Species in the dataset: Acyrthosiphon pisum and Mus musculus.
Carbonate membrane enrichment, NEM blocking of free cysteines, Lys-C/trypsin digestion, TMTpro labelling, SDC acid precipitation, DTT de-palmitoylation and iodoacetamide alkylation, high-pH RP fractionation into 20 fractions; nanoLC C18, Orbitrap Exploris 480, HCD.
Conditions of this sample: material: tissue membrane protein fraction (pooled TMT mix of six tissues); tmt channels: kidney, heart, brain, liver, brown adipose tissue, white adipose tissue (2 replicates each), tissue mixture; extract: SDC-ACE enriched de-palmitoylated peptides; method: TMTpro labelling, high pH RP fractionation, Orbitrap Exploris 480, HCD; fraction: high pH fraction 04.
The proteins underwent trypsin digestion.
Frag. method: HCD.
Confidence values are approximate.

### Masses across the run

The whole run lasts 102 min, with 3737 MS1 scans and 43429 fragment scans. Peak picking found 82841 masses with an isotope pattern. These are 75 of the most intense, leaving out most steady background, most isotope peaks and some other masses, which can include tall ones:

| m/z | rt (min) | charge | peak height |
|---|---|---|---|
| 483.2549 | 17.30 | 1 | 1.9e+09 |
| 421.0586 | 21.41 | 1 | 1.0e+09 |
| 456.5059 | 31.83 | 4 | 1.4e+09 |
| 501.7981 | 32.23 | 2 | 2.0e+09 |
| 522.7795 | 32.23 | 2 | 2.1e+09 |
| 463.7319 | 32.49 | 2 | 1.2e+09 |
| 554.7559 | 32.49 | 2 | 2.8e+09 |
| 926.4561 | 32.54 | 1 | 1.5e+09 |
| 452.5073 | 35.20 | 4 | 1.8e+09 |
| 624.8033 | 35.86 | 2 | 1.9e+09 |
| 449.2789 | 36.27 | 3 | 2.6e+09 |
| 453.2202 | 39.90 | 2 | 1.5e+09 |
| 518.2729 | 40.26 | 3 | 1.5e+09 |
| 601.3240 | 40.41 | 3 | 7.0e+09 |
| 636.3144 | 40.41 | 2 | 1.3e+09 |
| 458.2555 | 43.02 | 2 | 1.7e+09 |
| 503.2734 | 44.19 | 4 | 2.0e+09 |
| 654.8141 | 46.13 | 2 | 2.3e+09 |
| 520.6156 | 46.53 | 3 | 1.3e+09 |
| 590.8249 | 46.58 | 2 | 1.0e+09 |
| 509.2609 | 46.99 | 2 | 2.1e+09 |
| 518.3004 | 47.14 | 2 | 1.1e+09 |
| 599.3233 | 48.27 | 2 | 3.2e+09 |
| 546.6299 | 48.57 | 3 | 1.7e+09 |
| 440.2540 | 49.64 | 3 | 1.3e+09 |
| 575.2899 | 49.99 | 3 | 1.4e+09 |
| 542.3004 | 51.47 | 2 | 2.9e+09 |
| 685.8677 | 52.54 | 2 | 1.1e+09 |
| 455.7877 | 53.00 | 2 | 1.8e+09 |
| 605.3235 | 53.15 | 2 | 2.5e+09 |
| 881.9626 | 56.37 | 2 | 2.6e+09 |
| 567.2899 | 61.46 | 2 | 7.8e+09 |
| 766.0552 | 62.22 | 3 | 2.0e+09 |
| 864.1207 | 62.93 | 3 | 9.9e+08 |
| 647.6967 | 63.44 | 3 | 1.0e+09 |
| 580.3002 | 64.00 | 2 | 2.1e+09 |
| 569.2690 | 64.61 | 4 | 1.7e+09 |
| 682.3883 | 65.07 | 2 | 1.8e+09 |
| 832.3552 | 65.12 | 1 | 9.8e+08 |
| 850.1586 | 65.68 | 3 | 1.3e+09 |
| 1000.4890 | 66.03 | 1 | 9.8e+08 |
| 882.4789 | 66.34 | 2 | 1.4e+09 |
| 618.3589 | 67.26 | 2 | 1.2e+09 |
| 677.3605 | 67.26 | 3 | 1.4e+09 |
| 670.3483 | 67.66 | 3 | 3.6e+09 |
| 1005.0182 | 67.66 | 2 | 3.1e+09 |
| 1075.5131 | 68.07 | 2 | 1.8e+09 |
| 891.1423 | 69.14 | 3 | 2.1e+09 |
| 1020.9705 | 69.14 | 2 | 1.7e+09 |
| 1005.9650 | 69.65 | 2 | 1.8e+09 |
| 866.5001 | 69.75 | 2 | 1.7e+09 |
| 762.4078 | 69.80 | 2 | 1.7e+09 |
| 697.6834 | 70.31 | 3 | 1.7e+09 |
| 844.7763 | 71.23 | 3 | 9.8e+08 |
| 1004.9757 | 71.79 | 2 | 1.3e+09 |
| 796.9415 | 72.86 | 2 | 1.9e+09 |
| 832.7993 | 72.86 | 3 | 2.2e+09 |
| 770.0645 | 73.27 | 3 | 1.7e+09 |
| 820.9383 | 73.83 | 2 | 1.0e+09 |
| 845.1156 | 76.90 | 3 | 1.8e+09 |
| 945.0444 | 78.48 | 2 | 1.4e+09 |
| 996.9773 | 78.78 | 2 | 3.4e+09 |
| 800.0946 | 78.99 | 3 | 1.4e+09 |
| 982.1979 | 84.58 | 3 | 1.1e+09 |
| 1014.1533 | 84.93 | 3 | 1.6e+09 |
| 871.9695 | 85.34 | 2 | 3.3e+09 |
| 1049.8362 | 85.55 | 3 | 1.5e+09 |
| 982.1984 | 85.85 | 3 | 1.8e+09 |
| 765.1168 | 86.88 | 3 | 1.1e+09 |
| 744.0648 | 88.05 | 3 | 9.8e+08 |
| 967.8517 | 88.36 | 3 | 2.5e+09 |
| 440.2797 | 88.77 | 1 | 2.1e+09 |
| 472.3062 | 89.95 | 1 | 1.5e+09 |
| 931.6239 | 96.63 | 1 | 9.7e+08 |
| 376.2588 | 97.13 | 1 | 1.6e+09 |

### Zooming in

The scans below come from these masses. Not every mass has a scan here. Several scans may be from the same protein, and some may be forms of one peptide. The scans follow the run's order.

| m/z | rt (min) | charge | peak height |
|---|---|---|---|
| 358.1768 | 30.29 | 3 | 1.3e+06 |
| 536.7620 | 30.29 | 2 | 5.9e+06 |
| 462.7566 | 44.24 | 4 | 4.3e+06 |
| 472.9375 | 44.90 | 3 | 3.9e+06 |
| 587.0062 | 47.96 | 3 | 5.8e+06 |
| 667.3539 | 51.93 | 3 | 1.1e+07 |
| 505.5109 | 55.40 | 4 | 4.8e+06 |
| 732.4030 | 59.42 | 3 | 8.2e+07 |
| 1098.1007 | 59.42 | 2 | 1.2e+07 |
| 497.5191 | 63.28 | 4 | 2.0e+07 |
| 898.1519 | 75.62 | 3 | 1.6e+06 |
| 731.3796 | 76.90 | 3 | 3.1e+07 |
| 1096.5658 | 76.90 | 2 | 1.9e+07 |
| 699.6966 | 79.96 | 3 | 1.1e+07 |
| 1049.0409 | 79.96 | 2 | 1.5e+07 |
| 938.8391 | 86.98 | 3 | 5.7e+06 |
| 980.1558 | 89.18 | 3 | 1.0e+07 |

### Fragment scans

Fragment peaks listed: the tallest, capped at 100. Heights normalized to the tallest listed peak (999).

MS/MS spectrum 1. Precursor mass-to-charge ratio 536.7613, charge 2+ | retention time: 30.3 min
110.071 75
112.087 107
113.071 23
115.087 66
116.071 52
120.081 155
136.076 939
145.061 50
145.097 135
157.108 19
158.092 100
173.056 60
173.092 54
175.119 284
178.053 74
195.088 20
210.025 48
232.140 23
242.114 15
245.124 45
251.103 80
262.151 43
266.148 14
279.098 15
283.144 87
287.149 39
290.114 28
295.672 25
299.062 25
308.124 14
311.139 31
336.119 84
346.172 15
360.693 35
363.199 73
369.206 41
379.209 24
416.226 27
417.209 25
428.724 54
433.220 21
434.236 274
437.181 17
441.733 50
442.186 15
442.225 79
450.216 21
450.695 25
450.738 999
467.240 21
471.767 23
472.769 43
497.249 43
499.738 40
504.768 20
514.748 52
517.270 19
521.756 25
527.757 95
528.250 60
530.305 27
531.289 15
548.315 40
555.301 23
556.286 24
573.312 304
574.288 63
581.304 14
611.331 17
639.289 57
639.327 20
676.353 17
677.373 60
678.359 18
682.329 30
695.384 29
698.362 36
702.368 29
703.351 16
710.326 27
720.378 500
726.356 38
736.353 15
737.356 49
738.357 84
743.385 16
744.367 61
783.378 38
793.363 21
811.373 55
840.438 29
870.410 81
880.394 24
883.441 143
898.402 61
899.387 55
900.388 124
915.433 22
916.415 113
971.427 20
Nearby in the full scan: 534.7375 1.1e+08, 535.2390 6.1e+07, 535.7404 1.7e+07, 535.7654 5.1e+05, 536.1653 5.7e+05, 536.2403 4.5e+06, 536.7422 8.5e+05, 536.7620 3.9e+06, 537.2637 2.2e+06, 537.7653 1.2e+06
Marked peaks: {"112.087": "imm R-NH3", "120.081": "imm F", "136.076": "imm Y", "145.061": "a2", "145.097": "int. AT-CO", "157.108": "y1-H2O", "158.092": "y1-NH3", "173.056": "b2", "173.092": "int. AT", "175.119": "y1", "245.124": "y2-NH3", "251.103": "int. DY-CO", "262.151": "y2", "279.098": "int. DY", "295.672": "y5(2+)", "308.124": "a3", "311.139": "b5-H2O(2+)", "336.119": "b3", "346.172": "y3-NH3", "360.693": "y6-NH3(2+)", "363.199": "y3", "369.206": "y6(2+)", "416.226": "y4-H2O", "417.209": "y4-NH3", "434.236": "y4", "441.733": "y7-H2O(2+)", "442.225": "y7-NH3(2+)", "450.738": "y7(2+)", "467.240": "int. YFR", "499.738": "y8-NH3(2+)", "527.757": "parent-H2O(2+)", "528.250": "parent-NH3(2+)", "573.312": "y5-NH3", "639.289": "b5", "682.329": "a6", "710.326": "b6", "720.378": "y6-NH3", "783.378": "a7", "793.363": "b7-H2O", "811.373": "b7", "870.410": "a8", "880.394": "b8-H2O", "883.441": "y7-NH3", "898.402": "b8"}
Sequences that fit:
  GDYFRATSR (99%)

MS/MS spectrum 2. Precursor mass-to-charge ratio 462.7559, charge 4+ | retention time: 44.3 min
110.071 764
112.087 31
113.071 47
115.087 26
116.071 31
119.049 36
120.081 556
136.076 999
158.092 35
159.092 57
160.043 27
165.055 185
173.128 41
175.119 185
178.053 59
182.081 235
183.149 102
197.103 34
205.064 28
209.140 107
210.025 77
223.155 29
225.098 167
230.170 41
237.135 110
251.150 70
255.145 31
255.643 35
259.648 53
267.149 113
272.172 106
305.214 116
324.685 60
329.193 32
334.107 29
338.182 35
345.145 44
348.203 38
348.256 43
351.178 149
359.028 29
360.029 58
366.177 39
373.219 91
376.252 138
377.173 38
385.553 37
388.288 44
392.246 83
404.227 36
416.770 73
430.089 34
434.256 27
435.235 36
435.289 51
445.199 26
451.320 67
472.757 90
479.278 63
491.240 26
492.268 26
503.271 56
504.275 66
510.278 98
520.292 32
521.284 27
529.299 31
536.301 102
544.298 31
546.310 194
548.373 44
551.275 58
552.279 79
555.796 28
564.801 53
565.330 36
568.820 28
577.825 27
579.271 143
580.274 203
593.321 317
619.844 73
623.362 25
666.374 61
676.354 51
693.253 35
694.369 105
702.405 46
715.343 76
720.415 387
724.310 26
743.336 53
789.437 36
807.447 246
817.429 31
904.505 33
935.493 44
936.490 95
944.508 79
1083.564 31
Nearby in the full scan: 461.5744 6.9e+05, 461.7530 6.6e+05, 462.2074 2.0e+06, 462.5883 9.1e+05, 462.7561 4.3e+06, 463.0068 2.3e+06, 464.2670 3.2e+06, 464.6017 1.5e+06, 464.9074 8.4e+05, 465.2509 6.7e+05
Marked peaks: {"110.071": "imm H", "112.087": "imm R-NH3", "158.092": "y1-NH3", "175.119": "y1", "255.145": "y2-NH3", "255.643": "y4(2+)", "272.172": "y2", "305.214": "whole tag", "338.182": "int. LHS", "348.203": "int. PLH", "373.219": "y3", "385.553": "y10(3+)", "392.246": "b1", "404.227": "y7(2+)", "435.235": "int. PLHS", "472.757": "y8(2+)", "479.278": "b2", "492.268": "y4-H2O", "510.278": "y4", "520.292": "y9-H2O(2+)", "521.284": "b8(2+)", "529.299": "y9(2+)", "536.301": "b3", "555.796": "b9-H2O(2+)", "564.801": "b9(2+)", "565.330": "a4", "568.820": "y10-H2O(2+)", "577.825": "y10(2+)", "593.321": "b4", "623.362": "y5", "666.374": "a5", "676.354": "b5-H2O", "694.369": "b5", "702.405": "y6-H2O", "720.415": "y6", "789.437": "y7-H2O", "807.447": "y7", "904.505": "b7", "944.508": "y8"}
Sequences that fit:
  (tmtpro)-SSGGTPLHSPLHTPR (99%)

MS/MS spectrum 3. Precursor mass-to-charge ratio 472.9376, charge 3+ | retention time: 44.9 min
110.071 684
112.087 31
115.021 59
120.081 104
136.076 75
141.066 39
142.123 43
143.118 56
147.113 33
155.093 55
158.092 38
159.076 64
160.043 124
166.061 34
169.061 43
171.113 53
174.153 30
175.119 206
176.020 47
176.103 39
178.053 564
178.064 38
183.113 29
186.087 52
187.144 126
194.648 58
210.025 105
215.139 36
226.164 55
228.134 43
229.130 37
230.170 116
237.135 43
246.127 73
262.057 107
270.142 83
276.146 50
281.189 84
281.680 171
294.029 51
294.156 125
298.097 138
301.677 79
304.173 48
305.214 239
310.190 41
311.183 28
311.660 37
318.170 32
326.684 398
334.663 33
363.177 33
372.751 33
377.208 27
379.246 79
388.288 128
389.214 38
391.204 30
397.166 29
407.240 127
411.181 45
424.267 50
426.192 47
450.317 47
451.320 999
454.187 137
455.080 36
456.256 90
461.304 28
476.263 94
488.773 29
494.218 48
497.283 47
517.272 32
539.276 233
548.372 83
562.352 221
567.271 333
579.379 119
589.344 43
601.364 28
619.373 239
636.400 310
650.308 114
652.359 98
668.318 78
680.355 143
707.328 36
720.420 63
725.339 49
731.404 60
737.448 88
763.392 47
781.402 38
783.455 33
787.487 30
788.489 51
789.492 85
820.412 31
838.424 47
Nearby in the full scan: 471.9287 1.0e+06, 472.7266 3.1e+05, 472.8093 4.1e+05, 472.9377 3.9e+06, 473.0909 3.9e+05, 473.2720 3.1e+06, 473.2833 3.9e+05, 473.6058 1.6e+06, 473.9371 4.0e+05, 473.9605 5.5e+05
Marked peaks: {"110.071": "imm H", "141.066": "int. TG-H2O", "143.118": "a2", "158.092": "int. GQ-CO", "159.076": "int. TG", "171.113": "b2", "186.087": "int. GQ", "187.144": "int. IT-CO", "215.139": "int. IT", "226.164": "y1(2+)", "237.135": "int. VH", "281.680": "y2-NH3(2+)", "294.156": "int. GVH", "298.097": "int. HC(cam)", "305.214": "whole tag", "310.190": "y3-NH3(2+)", "379.246": "a4", "391.204": "b7(2+)", "397.166": "int. VHC(cam)", "407.240": "b4", "411.181": "int. HC(cam)I", "451.320": "y1", "454.187": "int. GVHC(cam)", "539.276": "a5", "562.352": "y2-NH3", "567.271": "b5", "579.379": "y2", "619.373": "y3-NH3", "636.400": "y3", "652.359": "y9(2+)", "680.355": "b6", "720.420": "y4-NH3", "737.448": "y4", "763.392": "b7-H2O", "781.402": "b7", "820.412": "b8-H2O", "838.424": "b8"}
Sequences that fit:
  LGVHC(cam)ITGQK(tmtpro) (99%)

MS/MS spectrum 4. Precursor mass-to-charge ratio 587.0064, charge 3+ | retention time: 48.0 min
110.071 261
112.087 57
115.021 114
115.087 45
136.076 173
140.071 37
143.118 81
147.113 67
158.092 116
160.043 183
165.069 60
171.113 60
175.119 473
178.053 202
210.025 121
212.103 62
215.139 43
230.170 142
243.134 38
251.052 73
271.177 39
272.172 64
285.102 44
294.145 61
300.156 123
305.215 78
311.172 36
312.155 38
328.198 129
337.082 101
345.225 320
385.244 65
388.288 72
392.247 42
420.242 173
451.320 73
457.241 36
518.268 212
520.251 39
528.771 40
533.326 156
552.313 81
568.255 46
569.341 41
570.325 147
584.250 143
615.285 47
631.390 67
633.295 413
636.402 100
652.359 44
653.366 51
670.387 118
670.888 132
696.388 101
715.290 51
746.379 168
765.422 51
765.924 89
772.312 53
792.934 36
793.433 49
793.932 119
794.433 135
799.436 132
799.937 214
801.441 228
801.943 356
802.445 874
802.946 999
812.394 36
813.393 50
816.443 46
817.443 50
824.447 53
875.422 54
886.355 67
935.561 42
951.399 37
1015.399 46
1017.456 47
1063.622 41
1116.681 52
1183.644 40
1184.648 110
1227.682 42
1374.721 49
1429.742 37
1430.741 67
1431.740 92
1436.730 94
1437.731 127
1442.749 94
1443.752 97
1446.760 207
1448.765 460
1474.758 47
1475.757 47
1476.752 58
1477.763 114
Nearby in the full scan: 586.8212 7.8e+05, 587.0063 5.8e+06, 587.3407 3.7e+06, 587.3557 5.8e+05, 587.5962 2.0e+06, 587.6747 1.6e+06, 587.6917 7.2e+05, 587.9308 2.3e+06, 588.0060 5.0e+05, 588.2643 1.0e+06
Marked peaks: {"112.087": "imm R-NH3", "136.076": "imm Y", "158.092": "y1-NH3", "175.119": "y1", "305.215": "whole tag", "392.247": "a1", "420.242": "b1", "533.326": "b2", "670.387": "y8(2+)", "670.888": "y8(2+) isotope", "696.388": "b3", "824.447": "b4", "935.561": "y5", "1063.622": "y6"}
Sequences that fit:
  (tmtpro)-DLYQQEK(tmtpro)AR (90%)

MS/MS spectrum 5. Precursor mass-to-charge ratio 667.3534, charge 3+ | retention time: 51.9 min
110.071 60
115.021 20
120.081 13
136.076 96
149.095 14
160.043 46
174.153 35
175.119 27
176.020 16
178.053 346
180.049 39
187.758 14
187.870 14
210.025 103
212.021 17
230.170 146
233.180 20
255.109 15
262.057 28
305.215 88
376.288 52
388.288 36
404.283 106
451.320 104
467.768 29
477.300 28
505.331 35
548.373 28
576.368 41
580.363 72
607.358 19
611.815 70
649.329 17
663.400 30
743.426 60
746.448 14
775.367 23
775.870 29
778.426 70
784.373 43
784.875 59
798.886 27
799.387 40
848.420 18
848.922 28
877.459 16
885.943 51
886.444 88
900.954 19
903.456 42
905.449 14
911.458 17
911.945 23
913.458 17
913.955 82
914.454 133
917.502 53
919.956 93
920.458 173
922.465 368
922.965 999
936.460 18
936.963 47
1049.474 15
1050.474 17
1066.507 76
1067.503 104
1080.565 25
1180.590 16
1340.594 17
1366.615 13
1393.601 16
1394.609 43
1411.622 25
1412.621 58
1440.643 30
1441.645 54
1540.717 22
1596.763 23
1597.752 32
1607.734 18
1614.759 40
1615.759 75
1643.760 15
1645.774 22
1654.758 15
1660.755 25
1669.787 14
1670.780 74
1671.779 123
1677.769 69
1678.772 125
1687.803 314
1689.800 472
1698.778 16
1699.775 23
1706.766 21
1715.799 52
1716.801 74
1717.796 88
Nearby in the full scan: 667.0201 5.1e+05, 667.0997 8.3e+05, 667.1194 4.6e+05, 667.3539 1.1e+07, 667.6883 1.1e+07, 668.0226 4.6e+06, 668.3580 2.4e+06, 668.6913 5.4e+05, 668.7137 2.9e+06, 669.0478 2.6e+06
Marked peaks: {"136.076": "imm Y", "305.215": "whole tag", "376.288": "a1", "404.283": "b1", "451.320": "y1", "467.768": "b6(2+)", "505.331": "b2", "548.373": "a3", "576.368": "b3", "580.363": "y2", "611.815": "y6(2+)", "663.400": "b4", "743.426": "y3", "775.367": "b10(2+)", "775.870": "b10(2+) isotope", "778.426": "b5", "798.886": "y10(2+)", "799.387": "y10(2+) isotope", "903.456": "y4", "917.502": "b6-NH3", "1080.565": "b7-NH3", "1596.763": "y10"}
Sequences that fit:
  (tmtpro)-VTASDRYC(cam)YEK(tmtpro) (99%)

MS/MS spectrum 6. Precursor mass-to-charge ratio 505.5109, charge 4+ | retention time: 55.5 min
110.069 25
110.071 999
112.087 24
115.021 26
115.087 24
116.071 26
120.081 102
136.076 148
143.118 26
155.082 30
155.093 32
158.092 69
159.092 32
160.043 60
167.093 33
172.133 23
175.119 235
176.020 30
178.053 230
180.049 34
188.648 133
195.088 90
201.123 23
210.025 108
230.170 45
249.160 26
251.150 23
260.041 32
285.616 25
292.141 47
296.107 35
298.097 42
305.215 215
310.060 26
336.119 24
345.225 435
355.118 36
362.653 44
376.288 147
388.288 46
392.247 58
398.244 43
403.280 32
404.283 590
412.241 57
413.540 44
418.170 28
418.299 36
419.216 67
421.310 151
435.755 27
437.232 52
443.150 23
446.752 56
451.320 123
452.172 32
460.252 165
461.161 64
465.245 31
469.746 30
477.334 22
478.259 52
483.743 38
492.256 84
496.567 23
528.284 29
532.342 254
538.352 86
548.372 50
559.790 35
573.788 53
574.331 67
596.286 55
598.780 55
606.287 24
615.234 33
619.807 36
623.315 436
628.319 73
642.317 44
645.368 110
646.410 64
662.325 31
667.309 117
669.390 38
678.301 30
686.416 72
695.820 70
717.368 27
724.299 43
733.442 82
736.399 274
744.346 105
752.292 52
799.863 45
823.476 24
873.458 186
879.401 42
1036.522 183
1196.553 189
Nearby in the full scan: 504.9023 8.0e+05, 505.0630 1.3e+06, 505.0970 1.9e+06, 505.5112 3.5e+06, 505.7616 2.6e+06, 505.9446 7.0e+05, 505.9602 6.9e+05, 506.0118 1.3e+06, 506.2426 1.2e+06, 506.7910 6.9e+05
Marked peaks: {"110.071": "imm H", "112.087": "imm R-NH3", "136.076": "imm Y", "155.082": "int. PG", "158.092": "y1-NH3", "167.093": "int. GH-CO", "175.119": "y1", "195.088": "int. GH", "251.150": "int. HL", "292.141": "int. PGH", "298.097": "int. HC(cam)", "305.215": "whole tag", "336.119": "int. YN(deam)G", "345.225": "y3", "355.118": "int. GHC(cam)", "376.288": "a1", "404.283": "b1", "412.241": "b5(2+)", "437.232": "y7(2+)", "452.172": "int. PGHC(cam)", "460.252": "y4", "461.161": "int. HC(cam)Y", "483.743": "b6-NH3(2+)", "492.256": "b6(2+)", "496.567": "y12(3+)", "532.342": "b2", "573.788": "b7(2+)", "598.780": "y9(2+)", "606.287": "y5-NH3", "615.234": "int. PGHC(cam)Y", "623.315": "y5", "642.317": "b8(2+)", "667.309": "y10(2+)", "669.390": "b4-NH3", "686.416": "b4", "695.820": "y11(2+)", "736.399": "y6", "744.346": "y12(2+)", "752.292": "int. PGHC(cam)YH", "799.863": "y13-NH3(2+)", "823.476": "b5", "873.458": "y7", "1036.522": "y8", "1196.553": "y9"}
Sequences that fit:
  (tmtpro)-VQPGHC(cam)YHLYN(deam)GLR (99%)

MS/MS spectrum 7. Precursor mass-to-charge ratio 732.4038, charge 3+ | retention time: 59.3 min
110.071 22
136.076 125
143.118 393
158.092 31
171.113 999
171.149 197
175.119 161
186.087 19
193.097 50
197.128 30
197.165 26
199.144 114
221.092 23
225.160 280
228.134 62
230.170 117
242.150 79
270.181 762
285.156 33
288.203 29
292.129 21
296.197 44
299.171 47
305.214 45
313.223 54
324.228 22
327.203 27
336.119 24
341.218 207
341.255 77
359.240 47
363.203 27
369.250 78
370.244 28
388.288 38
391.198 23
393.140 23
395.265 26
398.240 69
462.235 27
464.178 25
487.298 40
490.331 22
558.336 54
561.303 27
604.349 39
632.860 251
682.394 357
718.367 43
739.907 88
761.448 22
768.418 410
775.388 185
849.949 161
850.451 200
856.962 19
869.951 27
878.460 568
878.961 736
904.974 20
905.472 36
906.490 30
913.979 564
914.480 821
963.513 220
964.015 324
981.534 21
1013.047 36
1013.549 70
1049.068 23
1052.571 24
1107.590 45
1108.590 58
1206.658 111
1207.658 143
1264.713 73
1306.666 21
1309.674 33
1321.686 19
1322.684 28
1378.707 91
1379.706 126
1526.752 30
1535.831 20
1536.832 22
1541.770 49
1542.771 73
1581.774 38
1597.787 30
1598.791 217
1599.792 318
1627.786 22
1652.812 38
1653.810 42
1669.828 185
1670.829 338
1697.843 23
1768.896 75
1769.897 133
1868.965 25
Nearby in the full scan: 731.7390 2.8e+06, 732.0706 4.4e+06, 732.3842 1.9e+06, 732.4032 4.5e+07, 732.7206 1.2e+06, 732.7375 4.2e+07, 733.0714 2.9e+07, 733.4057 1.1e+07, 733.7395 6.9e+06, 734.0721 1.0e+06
Marked peaks: {"136.076": "imm Y", "143.118": "a2", "158.092": "y1-NH3", "171.113": "b2", "171.149": "int. VV-CO", "175.119": "y1", "193.097": "int. GY-CO", "199.144": "int. VV", "221.092": "int. GY", "228.134": "int. VAG", "270.181": "b3", "288.203": "y2", "292.129": "int. AGY", "305.214": "whole tag", "327.203": "int. VVAG", "336.119": "int. YGD", "341.218": "int. AVVA", "341.255": "a4", "359.240": "y3", "369.250": "b4", "391.198": "int. VAGY", "393.140": "int. GYGD", "487.298": "y4", "490.331": "int. GK(tmtpro)", "558.336": "y5", "604.349": "y8(2+)", "632.860": "y9(2+)", "682.394": "y10(2+)", "718.367": "y6", "739.907": "y11(2+)", "768.418": "y12(2+)", "775.388": "y7", "849.949": "y13(2+)", "850.451": "y13(2+) isotope", "869.951": "y14-NH3(2+)", "878.460": "y14(2+)", "878.961": "y14(2+) isotope", "904.974": "y15-H2O(2+)", "905.472": "y15-NH3(2+)", "913.979": "y15(2+)", "914.480": "y15(2+) isotope", "963.513": "y16(2+)", "964.015": "y16(2+) isotope", "1013.047": "y17(2+)", "1013.549": "y17(2+) isotope", "1264.713": "y9", "1535.831": "y12", "1536.832": "y12 isotope"}
Sequences that fit:
  VAVVAGYGDVGK(tmtpro)GC(cam)AQALR (99%)

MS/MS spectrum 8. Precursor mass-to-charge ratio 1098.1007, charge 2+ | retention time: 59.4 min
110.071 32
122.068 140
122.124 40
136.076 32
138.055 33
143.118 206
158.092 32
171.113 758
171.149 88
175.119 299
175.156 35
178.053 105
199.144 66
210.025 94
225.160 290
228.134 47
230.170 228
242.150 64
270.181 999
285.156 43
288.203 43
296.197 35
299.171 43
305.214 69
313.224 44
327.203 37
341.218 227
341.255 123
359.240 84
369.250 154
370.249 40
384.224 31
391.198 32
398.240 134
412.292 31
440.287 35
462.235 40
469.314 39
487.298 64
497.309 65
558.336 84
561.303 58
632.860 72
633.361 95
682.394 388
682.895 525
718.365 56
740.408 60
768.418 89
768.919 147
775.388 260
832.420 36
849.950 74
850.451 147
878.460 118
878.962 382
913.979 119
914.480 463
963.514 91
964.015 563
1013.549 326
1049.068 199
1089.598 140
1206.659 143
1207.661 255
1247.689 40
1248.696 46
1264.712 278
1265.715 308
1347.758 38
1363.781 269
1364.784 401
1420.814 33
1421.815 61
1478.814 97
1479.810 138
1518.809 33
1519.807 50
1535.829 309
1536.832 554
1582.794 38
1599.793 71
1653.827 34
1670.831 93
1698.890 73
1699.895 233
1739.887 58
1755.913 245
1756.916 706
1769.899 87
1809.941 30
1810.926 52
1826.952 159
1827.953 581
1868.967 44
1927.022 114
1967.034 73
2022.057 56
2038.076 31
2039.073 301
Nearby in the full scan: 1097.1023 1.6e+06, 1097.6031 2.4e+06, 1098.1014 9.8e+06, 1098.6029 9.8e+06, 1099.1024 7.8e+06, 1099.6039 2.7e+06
The same neutral mass as scan 7, in a different charge state and at about the same time. Recurring here: that scan's y9(2+), y10(2+), y12, y12(2+), y13(2+), y14(2+), y15(2+) and y16(2+).
Marked peaks: {"136.076": "imm Y", "143.118": "a2", "158.092": "y1-NH3", "171.113": "b2", "175.119": "y1", "228.134": "int. VAG", "270.181": "b3", "288.203": "y2", "305.214": "whole tag", "327.203": "int. VVAG", "341.218": "int. AVVA", "341.255": "a4", "359.240": "y3", "369.250": "b4", "384.224": "int. AQAL", "391.198": "int. VAGY", "412.292": "a5", "440.287": "b5", "469.314": "a6", "487.298": "y4", "497.309": "b6", "558.336": "y5", "632.860": "y9(2+)", "633.361": "y9(2+) isotope", "682.394": "y10(2+)", "682.895": "y10(2+) isotope", "718.365": "y6", "768.418": "y12(2+)", "768.919": "y12(2+) isotope", "775.388": "y7", "832.420": "b9", "849.950": "y13(2+)", "850.451": "y13(2+) isotope", "878.460": "y14(2+)", "913.979": "y15(2+)", "963.514": "y16(2+)", "1247.689": "y9-NH3", "1248.696": "y9-NH3 isotope", "1264.712": "y9", "1265.715": "y9 isotope", "1363.781": "y10", "1364.784": "y10 isotope", "1420.814": "b12", "1478.814": "y11", "1479.810": "y11 isotope", "1518.809": "y12-NH3", "1519.807": "y12-NH3 isotope", "1535.829": "y12", "1536.832": "y12 isotope", "1698.890": "y13", "1755.913": "y14", "1826.952": "y15"}
Sequences that fit:
  VAVVAGYGDVGK(tmtpro)GC(cam)AQALR (99%)

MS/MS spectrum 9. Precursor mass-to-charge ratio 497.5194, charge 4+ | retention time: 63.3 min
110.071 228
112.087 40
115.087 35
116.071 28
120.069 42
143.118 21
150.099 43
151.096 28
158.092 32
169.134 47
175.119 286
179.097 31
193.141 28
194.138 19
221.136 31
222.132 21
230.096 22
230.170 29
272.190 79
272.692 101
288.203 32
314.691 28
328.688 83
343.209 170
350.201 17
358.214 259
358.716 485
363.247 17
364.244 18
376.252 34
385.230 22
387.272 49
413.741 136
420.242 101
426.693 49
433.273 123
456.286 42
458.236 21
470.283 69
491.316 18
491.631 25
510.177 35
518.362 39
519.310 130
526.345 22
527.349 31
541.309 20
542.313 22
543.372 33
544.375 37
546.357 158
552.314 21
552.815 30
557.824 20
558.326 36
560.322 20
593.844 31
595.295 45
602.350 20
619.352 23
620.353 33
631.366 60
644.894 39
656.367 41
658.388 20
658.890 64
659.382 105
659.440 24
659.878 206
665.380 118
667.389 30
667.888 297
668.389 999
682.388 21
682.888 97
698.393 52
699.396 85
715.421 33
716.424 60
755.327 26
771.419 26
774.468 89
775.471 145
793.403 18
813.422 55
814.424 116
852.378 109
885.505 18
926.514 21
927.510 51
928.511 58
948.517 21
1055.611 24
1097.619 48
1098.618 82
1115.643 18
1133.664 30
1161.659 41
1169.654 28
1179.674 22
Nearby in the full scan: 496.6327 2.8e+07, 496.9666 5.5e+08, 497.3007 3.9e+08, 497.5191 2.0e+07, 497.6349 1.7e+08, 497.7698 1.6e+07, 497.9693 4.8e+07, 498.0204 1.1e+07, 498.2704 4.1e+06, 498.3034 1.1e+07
Marked peaks: {"110.071": "imm H", "112.087": "imm R-NH3", "158.092": "y1-NH3", "175.119": "y1", "328.688": "b3(2+)", "343.209": "y3", "385.230": "b4(2+)", "413.741": "b5(2+)", "420.242": "b1", "426.693": "y7(2+)", "458.236": "y4", "470.283": "b6(2+)", "491.316": "a2", "510.177": "int. PC(cam)HD", "519.310": "b2", "595.295": "y5", "656.367": "b3", "755.327": "y6", "852.378": "y7"}
Sequences that fit:
  (tmtpro)-DVHLGLPVPC(cam)HDPAR (99%)
Likely co-fragmented peptide: (tmtpro)-AGLLDGDRVLR (3+, m/z 496.97): y2 288.203, y3 387.272, b2 433.273, y4 543.372, b3 546.357, b4 659.440, y6 715.421, b5 774.468

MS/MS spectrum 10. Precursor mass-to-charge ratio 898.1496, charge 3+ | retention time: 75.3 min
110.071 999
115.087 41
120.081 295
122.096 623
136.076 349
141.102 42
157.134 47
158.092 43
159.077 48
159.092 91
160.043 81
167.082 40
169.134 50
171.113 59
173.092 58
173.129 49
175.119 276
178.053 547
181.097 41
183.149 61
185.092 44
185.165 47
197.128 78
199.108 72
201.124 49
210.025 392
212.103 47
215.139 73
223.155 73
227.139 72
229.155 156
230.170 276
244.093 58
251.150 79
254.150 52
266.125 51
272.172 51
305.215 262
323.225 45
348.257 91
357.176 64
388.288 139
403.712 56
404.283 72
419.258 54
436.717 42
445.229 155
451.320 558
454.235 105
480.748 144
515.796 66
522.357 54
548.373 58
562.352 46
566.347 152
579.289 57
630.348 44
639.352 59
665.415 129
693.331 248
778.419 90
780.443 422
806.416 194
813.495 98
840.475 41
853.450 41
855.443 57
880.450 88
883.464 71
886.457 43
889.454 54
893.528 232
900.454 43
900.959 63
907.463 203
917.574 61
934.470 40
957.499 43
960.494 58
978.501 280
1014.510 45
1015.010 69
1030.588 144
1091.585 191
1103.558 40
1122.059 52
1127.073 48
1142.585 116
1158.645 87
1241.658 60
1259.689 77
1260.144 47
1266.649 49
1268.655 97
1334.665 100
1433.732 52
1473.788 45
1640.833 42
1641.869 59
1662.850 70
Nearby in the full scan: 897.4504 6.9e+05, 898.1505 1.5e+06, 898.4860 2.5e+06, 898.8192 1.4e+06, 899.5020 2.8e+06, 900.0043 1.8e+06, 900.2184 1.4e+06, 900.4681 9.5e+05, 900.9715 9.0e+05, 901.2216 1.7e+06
Marked peaks: {"110.071": "imm H", "266.125": "int. GAH", "305.215": "whole tag", "357.176": "int. IQD", "419.258": "b2", "451.320": "y1", "515.796": "y6(2+)", "566.347": "y2", "579.289": "b3", "630.348": "y9(2+)", "665.415": "y3", "693.331": "b4", "778.419": "a5", "780.443": "y4", "806.416": "b5", "889.454": "b6-H2O", "893.528": "y5", "900.454": "b15(2+)", "900.959": "b15(2+) isotope", "907.463": "b6", "960.494": "b7-H2O", "978.501": "b7", "1014.510": "b17(2+)", "1015.010": "b17(2+) isotope", "1030.588": "y6", "1091.585": "b8", "1158.645": "y8", "1259.689": "y9", "1334.665": "b10", "1433.732": "b11", "1473.788": "y11", "1662.850": "b14"}
Sequences that fit:
  (tmtpro)-GGC(cam)NITAIQDVTGAHIDVDK(tmtpro) (99%)

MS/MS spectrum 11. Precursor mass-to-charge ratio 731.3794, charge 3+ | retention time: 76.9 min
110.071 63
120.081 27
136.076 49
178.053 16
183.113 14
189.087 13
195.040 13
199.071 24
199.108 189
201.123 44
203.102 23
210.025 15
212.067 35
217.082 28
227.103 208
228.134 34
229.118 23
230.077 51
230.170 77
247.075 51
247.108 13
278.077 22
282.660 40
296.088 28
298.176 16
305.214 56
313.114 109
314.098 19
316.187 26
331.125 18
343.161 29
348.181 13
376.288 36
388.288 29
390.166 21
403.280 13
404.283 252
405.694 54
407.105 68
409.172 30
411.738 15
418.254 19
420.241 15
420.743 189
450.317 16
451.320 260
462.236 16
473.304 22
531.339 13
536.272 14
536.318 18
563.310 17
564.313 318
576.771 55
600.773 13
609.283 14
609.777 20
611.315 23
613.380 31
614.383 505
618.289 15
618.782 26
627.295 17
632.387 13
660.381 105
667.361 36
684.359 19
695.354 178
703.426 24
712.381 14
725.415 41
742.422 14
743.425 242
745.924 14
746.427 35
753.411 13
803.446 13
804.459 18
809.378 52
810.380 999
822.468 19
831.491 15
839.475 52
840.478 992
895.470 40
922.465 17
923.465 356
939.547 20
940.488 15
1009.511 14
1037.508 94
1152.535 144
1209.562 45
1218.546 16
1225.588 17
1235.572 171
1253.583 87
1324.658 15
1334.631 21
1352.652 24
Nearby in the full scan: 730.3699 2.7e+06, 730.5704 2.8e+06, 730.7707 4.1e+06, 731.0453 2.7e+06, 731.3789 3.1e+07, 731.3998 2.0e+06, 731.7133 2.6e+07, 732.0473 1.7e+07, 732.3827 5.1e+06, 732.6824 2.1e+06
Marked peaks: {"136.076": "imm Y", "183.113": "int. TV-H2O", "189.087": "int. DT-CO", "199.071": "int. DT-H2O", "199.108": "int. PE-CO", "201.123": "int. TV", "217.082": "int. DT", "227.103": "int. PE", "228.134": "int. LN", "229.118": "int. DL", "230.077": "int. ND", "247.075": "int. MD", "298.176": "int. TVP", "305.214": "whole tag", "313.114": "int. NDT-H2O", "331.125": "int. NDT", "343.161": "int. DLN", "376.288": "a1", "390.166": "int. PEY", "404.283": "b1", "407.105": "int. C(cam)MD", "411.738": "y4-H2O(2+)", "420.743": "y4(2+)", "451.320": "y1", "536.318": "a2", "564.313": "b2", "614.383": "y2", "667.361": "a3", "695.354": "b3", "725.415": "y3-H2O", "743.425": "y3", "810.380": "b4", "822.468": "y4-H2O", "840.478": "y4", "895.470": "a5", "923.465": "b5", "939.547": "y5", "1009.511": "a6", "1037.508": "b6", "1152.535": "b7", "1225.588": "a8", "1235.572": "b8-H2O", "1253.583": "b8", "1324.658": "a9", "1334.631": "b9-H2O", "1352.652": "b9"}
Sequences that fit:
  (tmtpro)-VC(cam)MDLNDTVPEYK(tmtpro) (99%)

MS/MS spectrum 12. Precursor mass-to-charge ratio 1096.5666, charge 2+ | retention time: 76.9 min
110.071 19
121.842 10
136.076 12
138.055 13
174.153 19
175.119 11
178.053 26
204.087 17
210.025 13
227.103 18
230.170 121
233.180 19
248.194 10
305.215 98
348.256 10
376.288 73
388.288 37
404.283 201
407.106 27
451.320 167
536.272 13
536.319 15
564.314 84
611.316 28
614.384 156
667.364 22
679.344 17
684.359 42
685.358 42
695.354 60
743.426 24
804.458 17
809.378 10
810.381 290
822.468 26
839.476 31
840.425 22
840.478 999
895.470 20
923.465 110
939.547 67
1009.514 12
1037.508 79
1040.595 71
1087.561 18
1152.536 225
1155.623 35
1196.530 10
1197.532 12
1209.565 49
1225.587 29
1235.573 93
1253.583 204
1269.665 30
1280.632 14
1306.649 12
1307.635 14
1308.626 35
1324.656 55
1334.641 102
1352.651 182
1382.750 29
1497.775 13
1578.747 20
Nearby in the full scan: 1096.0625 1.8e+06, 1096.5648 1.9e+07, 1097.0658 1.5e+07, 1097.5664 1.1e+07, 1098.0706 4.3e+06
Same neutral mass as scan 11, in a different charge state and at about the same time. Shared peaks include scan 11's b7, b8, b9, y1, y2, y3, y4 and y5.
Marked peaks: {"136.076": "imm Y", "227.103": "int. PE", "305.215": "whole tag", "376.288": "a1", "404.283": "b1", "407.106": "int. C(cam)MD", "451.320": "y1", "536.319": "a2", "564.314": "b2", "614.384": "y2", "667.364": "a3", "695.354": "b3", "743.426": "y3", "810.381": "b4", "822.468": "y4-H2O", "840.478": "y4", "895.470": "a5", "923.465": "b5", "939.547": "y5", "1009.514": "a6", "1037.508": "b6", "1040.595": "y6", "1087.561": "parent-H2O(2+)", "1152.536": "b7", "1155.623": "y7", "1225.587": "a8", "1235.573": "b8-H2O", "1253.583": "b8", "1269.665": "y8", "1324.656": "a9", "1334.641": "b9-H2O", "1352.651": "b9", "1382.750": "y9", "1497.775": "y10", "1578.747": "b11"}
Sequences that fit:
  (tmtpro)-VC(cam)MDLNDTVPEYK(tmtpro) (99%)

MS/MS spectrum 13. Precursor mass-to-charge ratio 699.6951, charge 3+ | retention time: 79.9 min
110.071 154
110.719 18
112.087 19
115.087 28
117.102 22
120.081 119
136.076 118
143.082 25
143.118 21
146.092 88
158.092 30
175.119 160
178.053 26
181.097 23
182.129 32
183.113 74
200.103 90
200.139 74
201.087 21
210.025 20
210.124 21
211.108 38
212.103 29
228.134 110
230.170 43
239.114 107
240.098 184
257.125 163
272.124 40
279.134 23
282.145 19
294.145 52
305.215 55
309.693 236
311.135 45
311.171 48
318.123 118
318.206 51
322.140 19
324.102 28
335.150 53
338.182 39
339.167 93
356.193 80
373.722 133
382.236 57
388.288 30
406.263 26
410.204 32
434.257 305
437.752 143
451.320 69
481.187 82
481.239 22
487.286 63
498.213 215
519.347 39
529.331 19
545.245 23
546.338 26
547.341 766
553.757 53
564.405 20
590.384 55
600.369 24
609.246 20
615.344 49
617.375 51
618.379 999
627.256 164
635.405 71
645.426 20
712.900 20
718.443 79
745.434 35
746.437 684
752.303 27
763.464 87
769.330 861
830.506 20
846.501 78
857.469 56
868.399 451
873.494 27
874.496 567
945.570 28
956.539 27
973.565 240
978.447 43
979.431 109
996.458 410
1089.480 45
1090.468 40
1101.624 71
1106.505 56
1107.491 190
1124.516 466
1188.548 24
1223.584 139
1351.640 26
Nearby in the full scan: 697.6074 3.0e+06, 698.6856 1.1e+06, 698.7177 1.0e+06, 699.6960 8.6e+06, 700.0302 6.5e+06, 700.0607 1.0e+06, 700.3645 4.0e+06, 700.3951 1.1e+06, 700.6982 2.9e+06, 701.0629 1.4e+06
Marked peaks: {"112.087": "imm R-NH3", "115.087": "int. AA-CO", "136.076": "imm Y", "143.082": "int. AA", "158.092": "y1-NH3", "175.119": "y1", "200.103": "int. AQ", "200.139": "int. QV-CO", "201.087": "int. AE", "228.134": "int. QV", "257.125": "int. QQ", "272.124": "int. AAE", "305.215": "whole tag", "318.123": "y2-NH3", "324.102": "int. YC(cam)", "335.150": "y2", "356.193": "int. QQV", "406.263": "a1", "434.257": "b1", "481.187": "y3-NH3", "498.213": "y3", "519.347": "a2", "529.331": "b2-H2O", "547.341": "b2", "553.757": "y9-H2O(2+)", "590.384": "a3", "600.369": "b3-H2O", "609.246": "y4-H2O", "618.379": "b3", "627.256": "y4", "718.443": "a4", "746.437": "b4", "752.303": "y6-NH3", "769.330": "y6", "846.501": "a5", "857.469": "b5-NH3", "868.399": "y7", "874.496": "b5", "945.570": "a6", "956.539": "b6-NH3", "973.565": "b6", "978.447": "y8-H2O", "979.431": "y8-NH3", "996.458": "y8", "1101.624": "b7", "1106.505": "y9-H2O", "1107.491": "y9-NH3", "1124.516": "y9", "1223.584": "y10", "1351.640": "y11"}
Sequences that fit:
  (tmtpro)-ELAQQVQQVAAEYC(cam)R (99%)

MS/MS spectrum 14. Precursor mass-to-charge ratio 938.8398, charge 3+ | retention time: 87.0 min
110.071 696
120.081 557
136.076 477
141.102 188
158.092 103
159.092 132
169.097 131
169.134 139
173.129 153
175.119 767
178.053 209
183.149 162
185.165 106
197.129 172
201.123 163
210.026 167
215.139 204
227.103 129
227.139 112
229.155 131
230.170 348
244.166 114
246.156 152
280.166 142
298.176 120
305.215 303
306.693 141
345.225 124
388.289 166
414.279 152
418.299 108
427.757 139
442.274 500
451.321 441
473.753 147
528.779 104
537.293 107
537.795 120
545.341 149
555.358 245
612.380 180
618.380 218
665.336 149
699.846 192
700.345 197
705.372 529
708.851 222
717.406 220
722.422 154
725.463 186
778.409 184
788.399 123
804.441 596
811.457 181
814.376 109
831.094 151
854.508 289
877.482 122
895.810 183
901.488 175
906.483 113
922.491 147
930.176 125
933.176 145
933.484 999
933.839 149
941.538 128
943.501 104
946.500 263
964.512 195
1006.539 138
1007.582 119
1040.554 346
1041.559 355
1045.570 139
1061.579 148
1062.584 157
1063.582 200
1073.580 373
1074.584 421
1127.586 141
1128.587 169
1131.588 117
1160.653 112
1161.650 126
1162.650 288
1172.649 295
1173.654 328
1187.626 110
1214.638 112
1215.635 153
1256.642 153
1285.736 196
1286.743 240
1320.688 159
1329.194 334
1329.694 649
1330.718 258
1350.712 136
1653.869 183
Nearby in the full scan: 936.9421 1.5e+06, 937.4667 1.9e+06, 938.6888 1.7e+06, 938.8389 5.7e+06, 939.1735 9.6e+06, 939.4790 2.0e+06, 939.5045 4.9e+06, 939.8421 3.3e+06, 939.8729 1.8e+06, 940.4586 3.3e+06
Marked peaks: {"120.081": "imm F", "158.092": "y1-NH3", "175.119": "y1", "305.215": "whole tag", "418.299": "b1", "618.380": "b3", "717.406": "y7", "778.409": "b4", "877.482": "b5", "943.501": "y9", "946.500": "b6-H2O", "964.512": "b6", "1040.554": "y10", "1041.559": "y10 isotope", "1045.570": "b7-H2O", "1063.582": "b7", "1127.586": "y11", "1128.587": "y11 isotope", "1162.650": "b8"}
Sequences that fit:
  (tmtpro)-LAEC(cam)VSVVPVTVESPPEPGAVAFR (99%)

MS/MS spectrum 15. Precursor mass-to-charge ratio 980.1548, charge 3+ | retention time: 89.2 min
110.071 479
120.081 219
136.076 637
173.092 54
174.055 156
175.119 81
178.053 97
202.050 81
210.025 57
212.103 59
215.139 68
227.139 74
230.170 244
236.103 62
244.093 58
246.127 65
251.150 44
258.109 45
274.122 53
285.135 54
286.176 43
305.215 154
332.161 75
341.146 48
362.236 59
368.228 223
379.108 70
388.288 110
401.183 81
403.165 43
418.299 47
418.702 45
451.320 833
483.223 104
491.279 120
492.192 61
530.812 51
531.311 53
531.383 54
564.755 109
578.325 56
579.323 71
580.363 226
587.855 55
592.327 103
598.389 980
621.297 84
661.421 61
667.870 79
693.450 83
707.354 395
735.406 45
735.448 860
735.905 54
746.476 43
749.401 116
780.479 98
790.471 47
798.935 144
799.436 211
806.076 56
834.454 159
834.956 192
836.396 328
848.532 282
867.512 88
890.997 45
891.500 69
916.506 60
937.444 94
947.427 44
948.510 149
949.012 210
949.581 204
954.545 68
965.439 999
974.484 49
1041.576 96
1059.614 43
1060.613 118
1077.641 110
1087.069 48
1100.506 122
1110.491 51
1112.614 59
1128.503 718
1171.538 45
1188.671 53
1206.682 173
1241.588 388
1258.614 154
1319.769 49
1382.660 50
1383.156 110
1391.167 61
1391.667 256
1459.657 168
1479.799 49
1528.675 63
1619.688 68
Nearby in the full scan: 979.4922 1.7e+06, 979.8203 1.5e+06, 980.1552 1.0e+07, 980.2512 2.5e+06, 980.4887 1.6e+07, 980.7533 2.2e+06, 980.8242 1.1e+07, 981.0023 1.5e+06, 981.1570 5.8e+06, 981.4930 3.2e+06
Marked peaks: {"110.071": "imm H", "120.081": "imm F", "136.076": "imm Y", "215.139": "int. TL", "246.127": "int. C(cam)I-CO", "251.150": "int. LH", "258.109": "int. EQ", "274.122": "int. C(cam)I", "285.135": "int. HF", "305.215": "whole tag", "332.161": "int. LW(diox)", "362.236": "b1", "368.228": "y3(2+)", "379.108": "int. W(diox)C(cam)", "403.165": "int. C(cam)IE", "451.320": "y1", "491.279": "b2", "492.192": "int. LW(diox)C(cam)", "530.812": "y6-NH3(2+)", "531.311": "y6-NH3(2+) isotope", "592.327": "b3", "598.389": "y2", "707.354": "b4", "735.448": "y3", "836.396": "b5", "848.532": "y4", "937.444": "a6", "947.427": "b6-H2O", "949.581": "y5", "965.439": "b6", "974.484": "parent-NH3(3+)", "1060.613": "y6-NH3", "1077.641": "y6", "1100.506": "a7", "1110.491": "b7-H2O", "1128.503": "b7", "1188.671": "y7-H2O", "1206.682": "y7", "1241.588": "b8", "1319.769": "y8", "1459.657": "b9", "1479.799": "y9", "1619.688": "b10"}
Sequences that fit:
  (tmtpro)-GETDEEYLW(diox)C(cam)IEQTLHFK(tmtpro) (90%)

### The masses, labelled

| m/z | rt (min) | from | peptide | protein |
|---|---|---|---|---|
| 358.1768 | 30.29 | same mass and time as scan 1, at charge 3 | GDYFRATSR | Tfrc |
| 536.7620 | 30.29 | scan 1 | GDYFRATSR | Tfrc |
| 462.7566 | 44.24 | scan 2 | (tmtpro)-SSGGTPLHSPLHTPR | Brsk1 |
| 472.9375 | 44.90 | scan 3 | LGVHC(cam)ITGQK(tmtpro) | Brsk1 |
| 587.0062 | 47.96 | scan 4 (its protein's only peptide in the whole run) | (tmtpro)-DLYQQEK(tmtpro)AR | Atp2c1 (rests on one peptide) |
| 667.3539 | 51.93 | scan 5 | (tmtpro)-VTASDRYC(cam)YEK(tmtpro) | Adam22 |
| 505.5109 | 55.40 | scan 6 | (tmtpro)-VQPGHC(cam)YHLYN(deam)GLR | Dhx36 |
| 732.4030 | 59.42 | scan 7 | VAVVAGYGDVGK(tmtpro)GC(cam)AQALR | Ahcy |
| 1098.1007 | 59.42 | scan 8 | VAVVAGYGDVGK(tmtpro)GC(cam)AQALR | Ahcy |
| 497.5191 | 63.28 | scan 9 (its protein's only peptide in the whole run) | (tmtpro)-DVHLGLPVPC(cam)HDPAR | Ufsp1 (rests on one peptide) |
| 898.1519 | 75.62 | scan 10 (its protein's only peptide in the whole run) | (tmtpro)-GGC(cam)NITAIQDVTGAHIDVDK(tmtpro) | Ankhd1 (rests on one peptide) |
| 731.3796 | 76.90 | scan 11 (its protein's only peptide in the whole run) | (tmtpro)-VC(cam)MDLNDTVPEYK(tmtpro) | Gda (rests on one peptide) |
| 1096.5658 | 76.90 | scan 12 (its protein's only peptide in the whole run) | (tmtpro)-VC(cam)MDLNDTVPEYK(tmtpro) | Gda (rests on one peptide) |
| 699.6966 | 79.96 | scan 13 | (tmtpro)-ELAQQVQQVAAEYC(cam)R | Ddx5 |
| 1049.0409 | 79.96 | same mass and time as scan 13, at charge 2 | (tmtpro)-ELAQQVQQVAAEYC(cam)R | Ddx5 |
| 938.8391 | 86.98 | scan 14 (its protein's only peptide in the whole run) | (tmtpro)-LAEC(cam)VSVVPVTVESPPEPGAVAFR | Dok1 (rests on one peptide) |
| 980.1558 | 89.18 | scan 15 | (tmtpro)-GETDEEYLW(diox)C(cam)IEQTLHFK(tmtpro) | Ahcy |

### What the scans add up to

- Scans 2 and 3: 2 peptides of Serine/threonine-protein kinase BRSK1 (Brsk1, Q5RJI5). These scans cover residues 50-59 and 511-525 of its 778 residues.
- Scans 7, 8 and 15: 2 peptides of Adenosylhomocysteinase (Ahcy, P50247). These scans cover residues 104-121 and 215-233 of its 432 residues.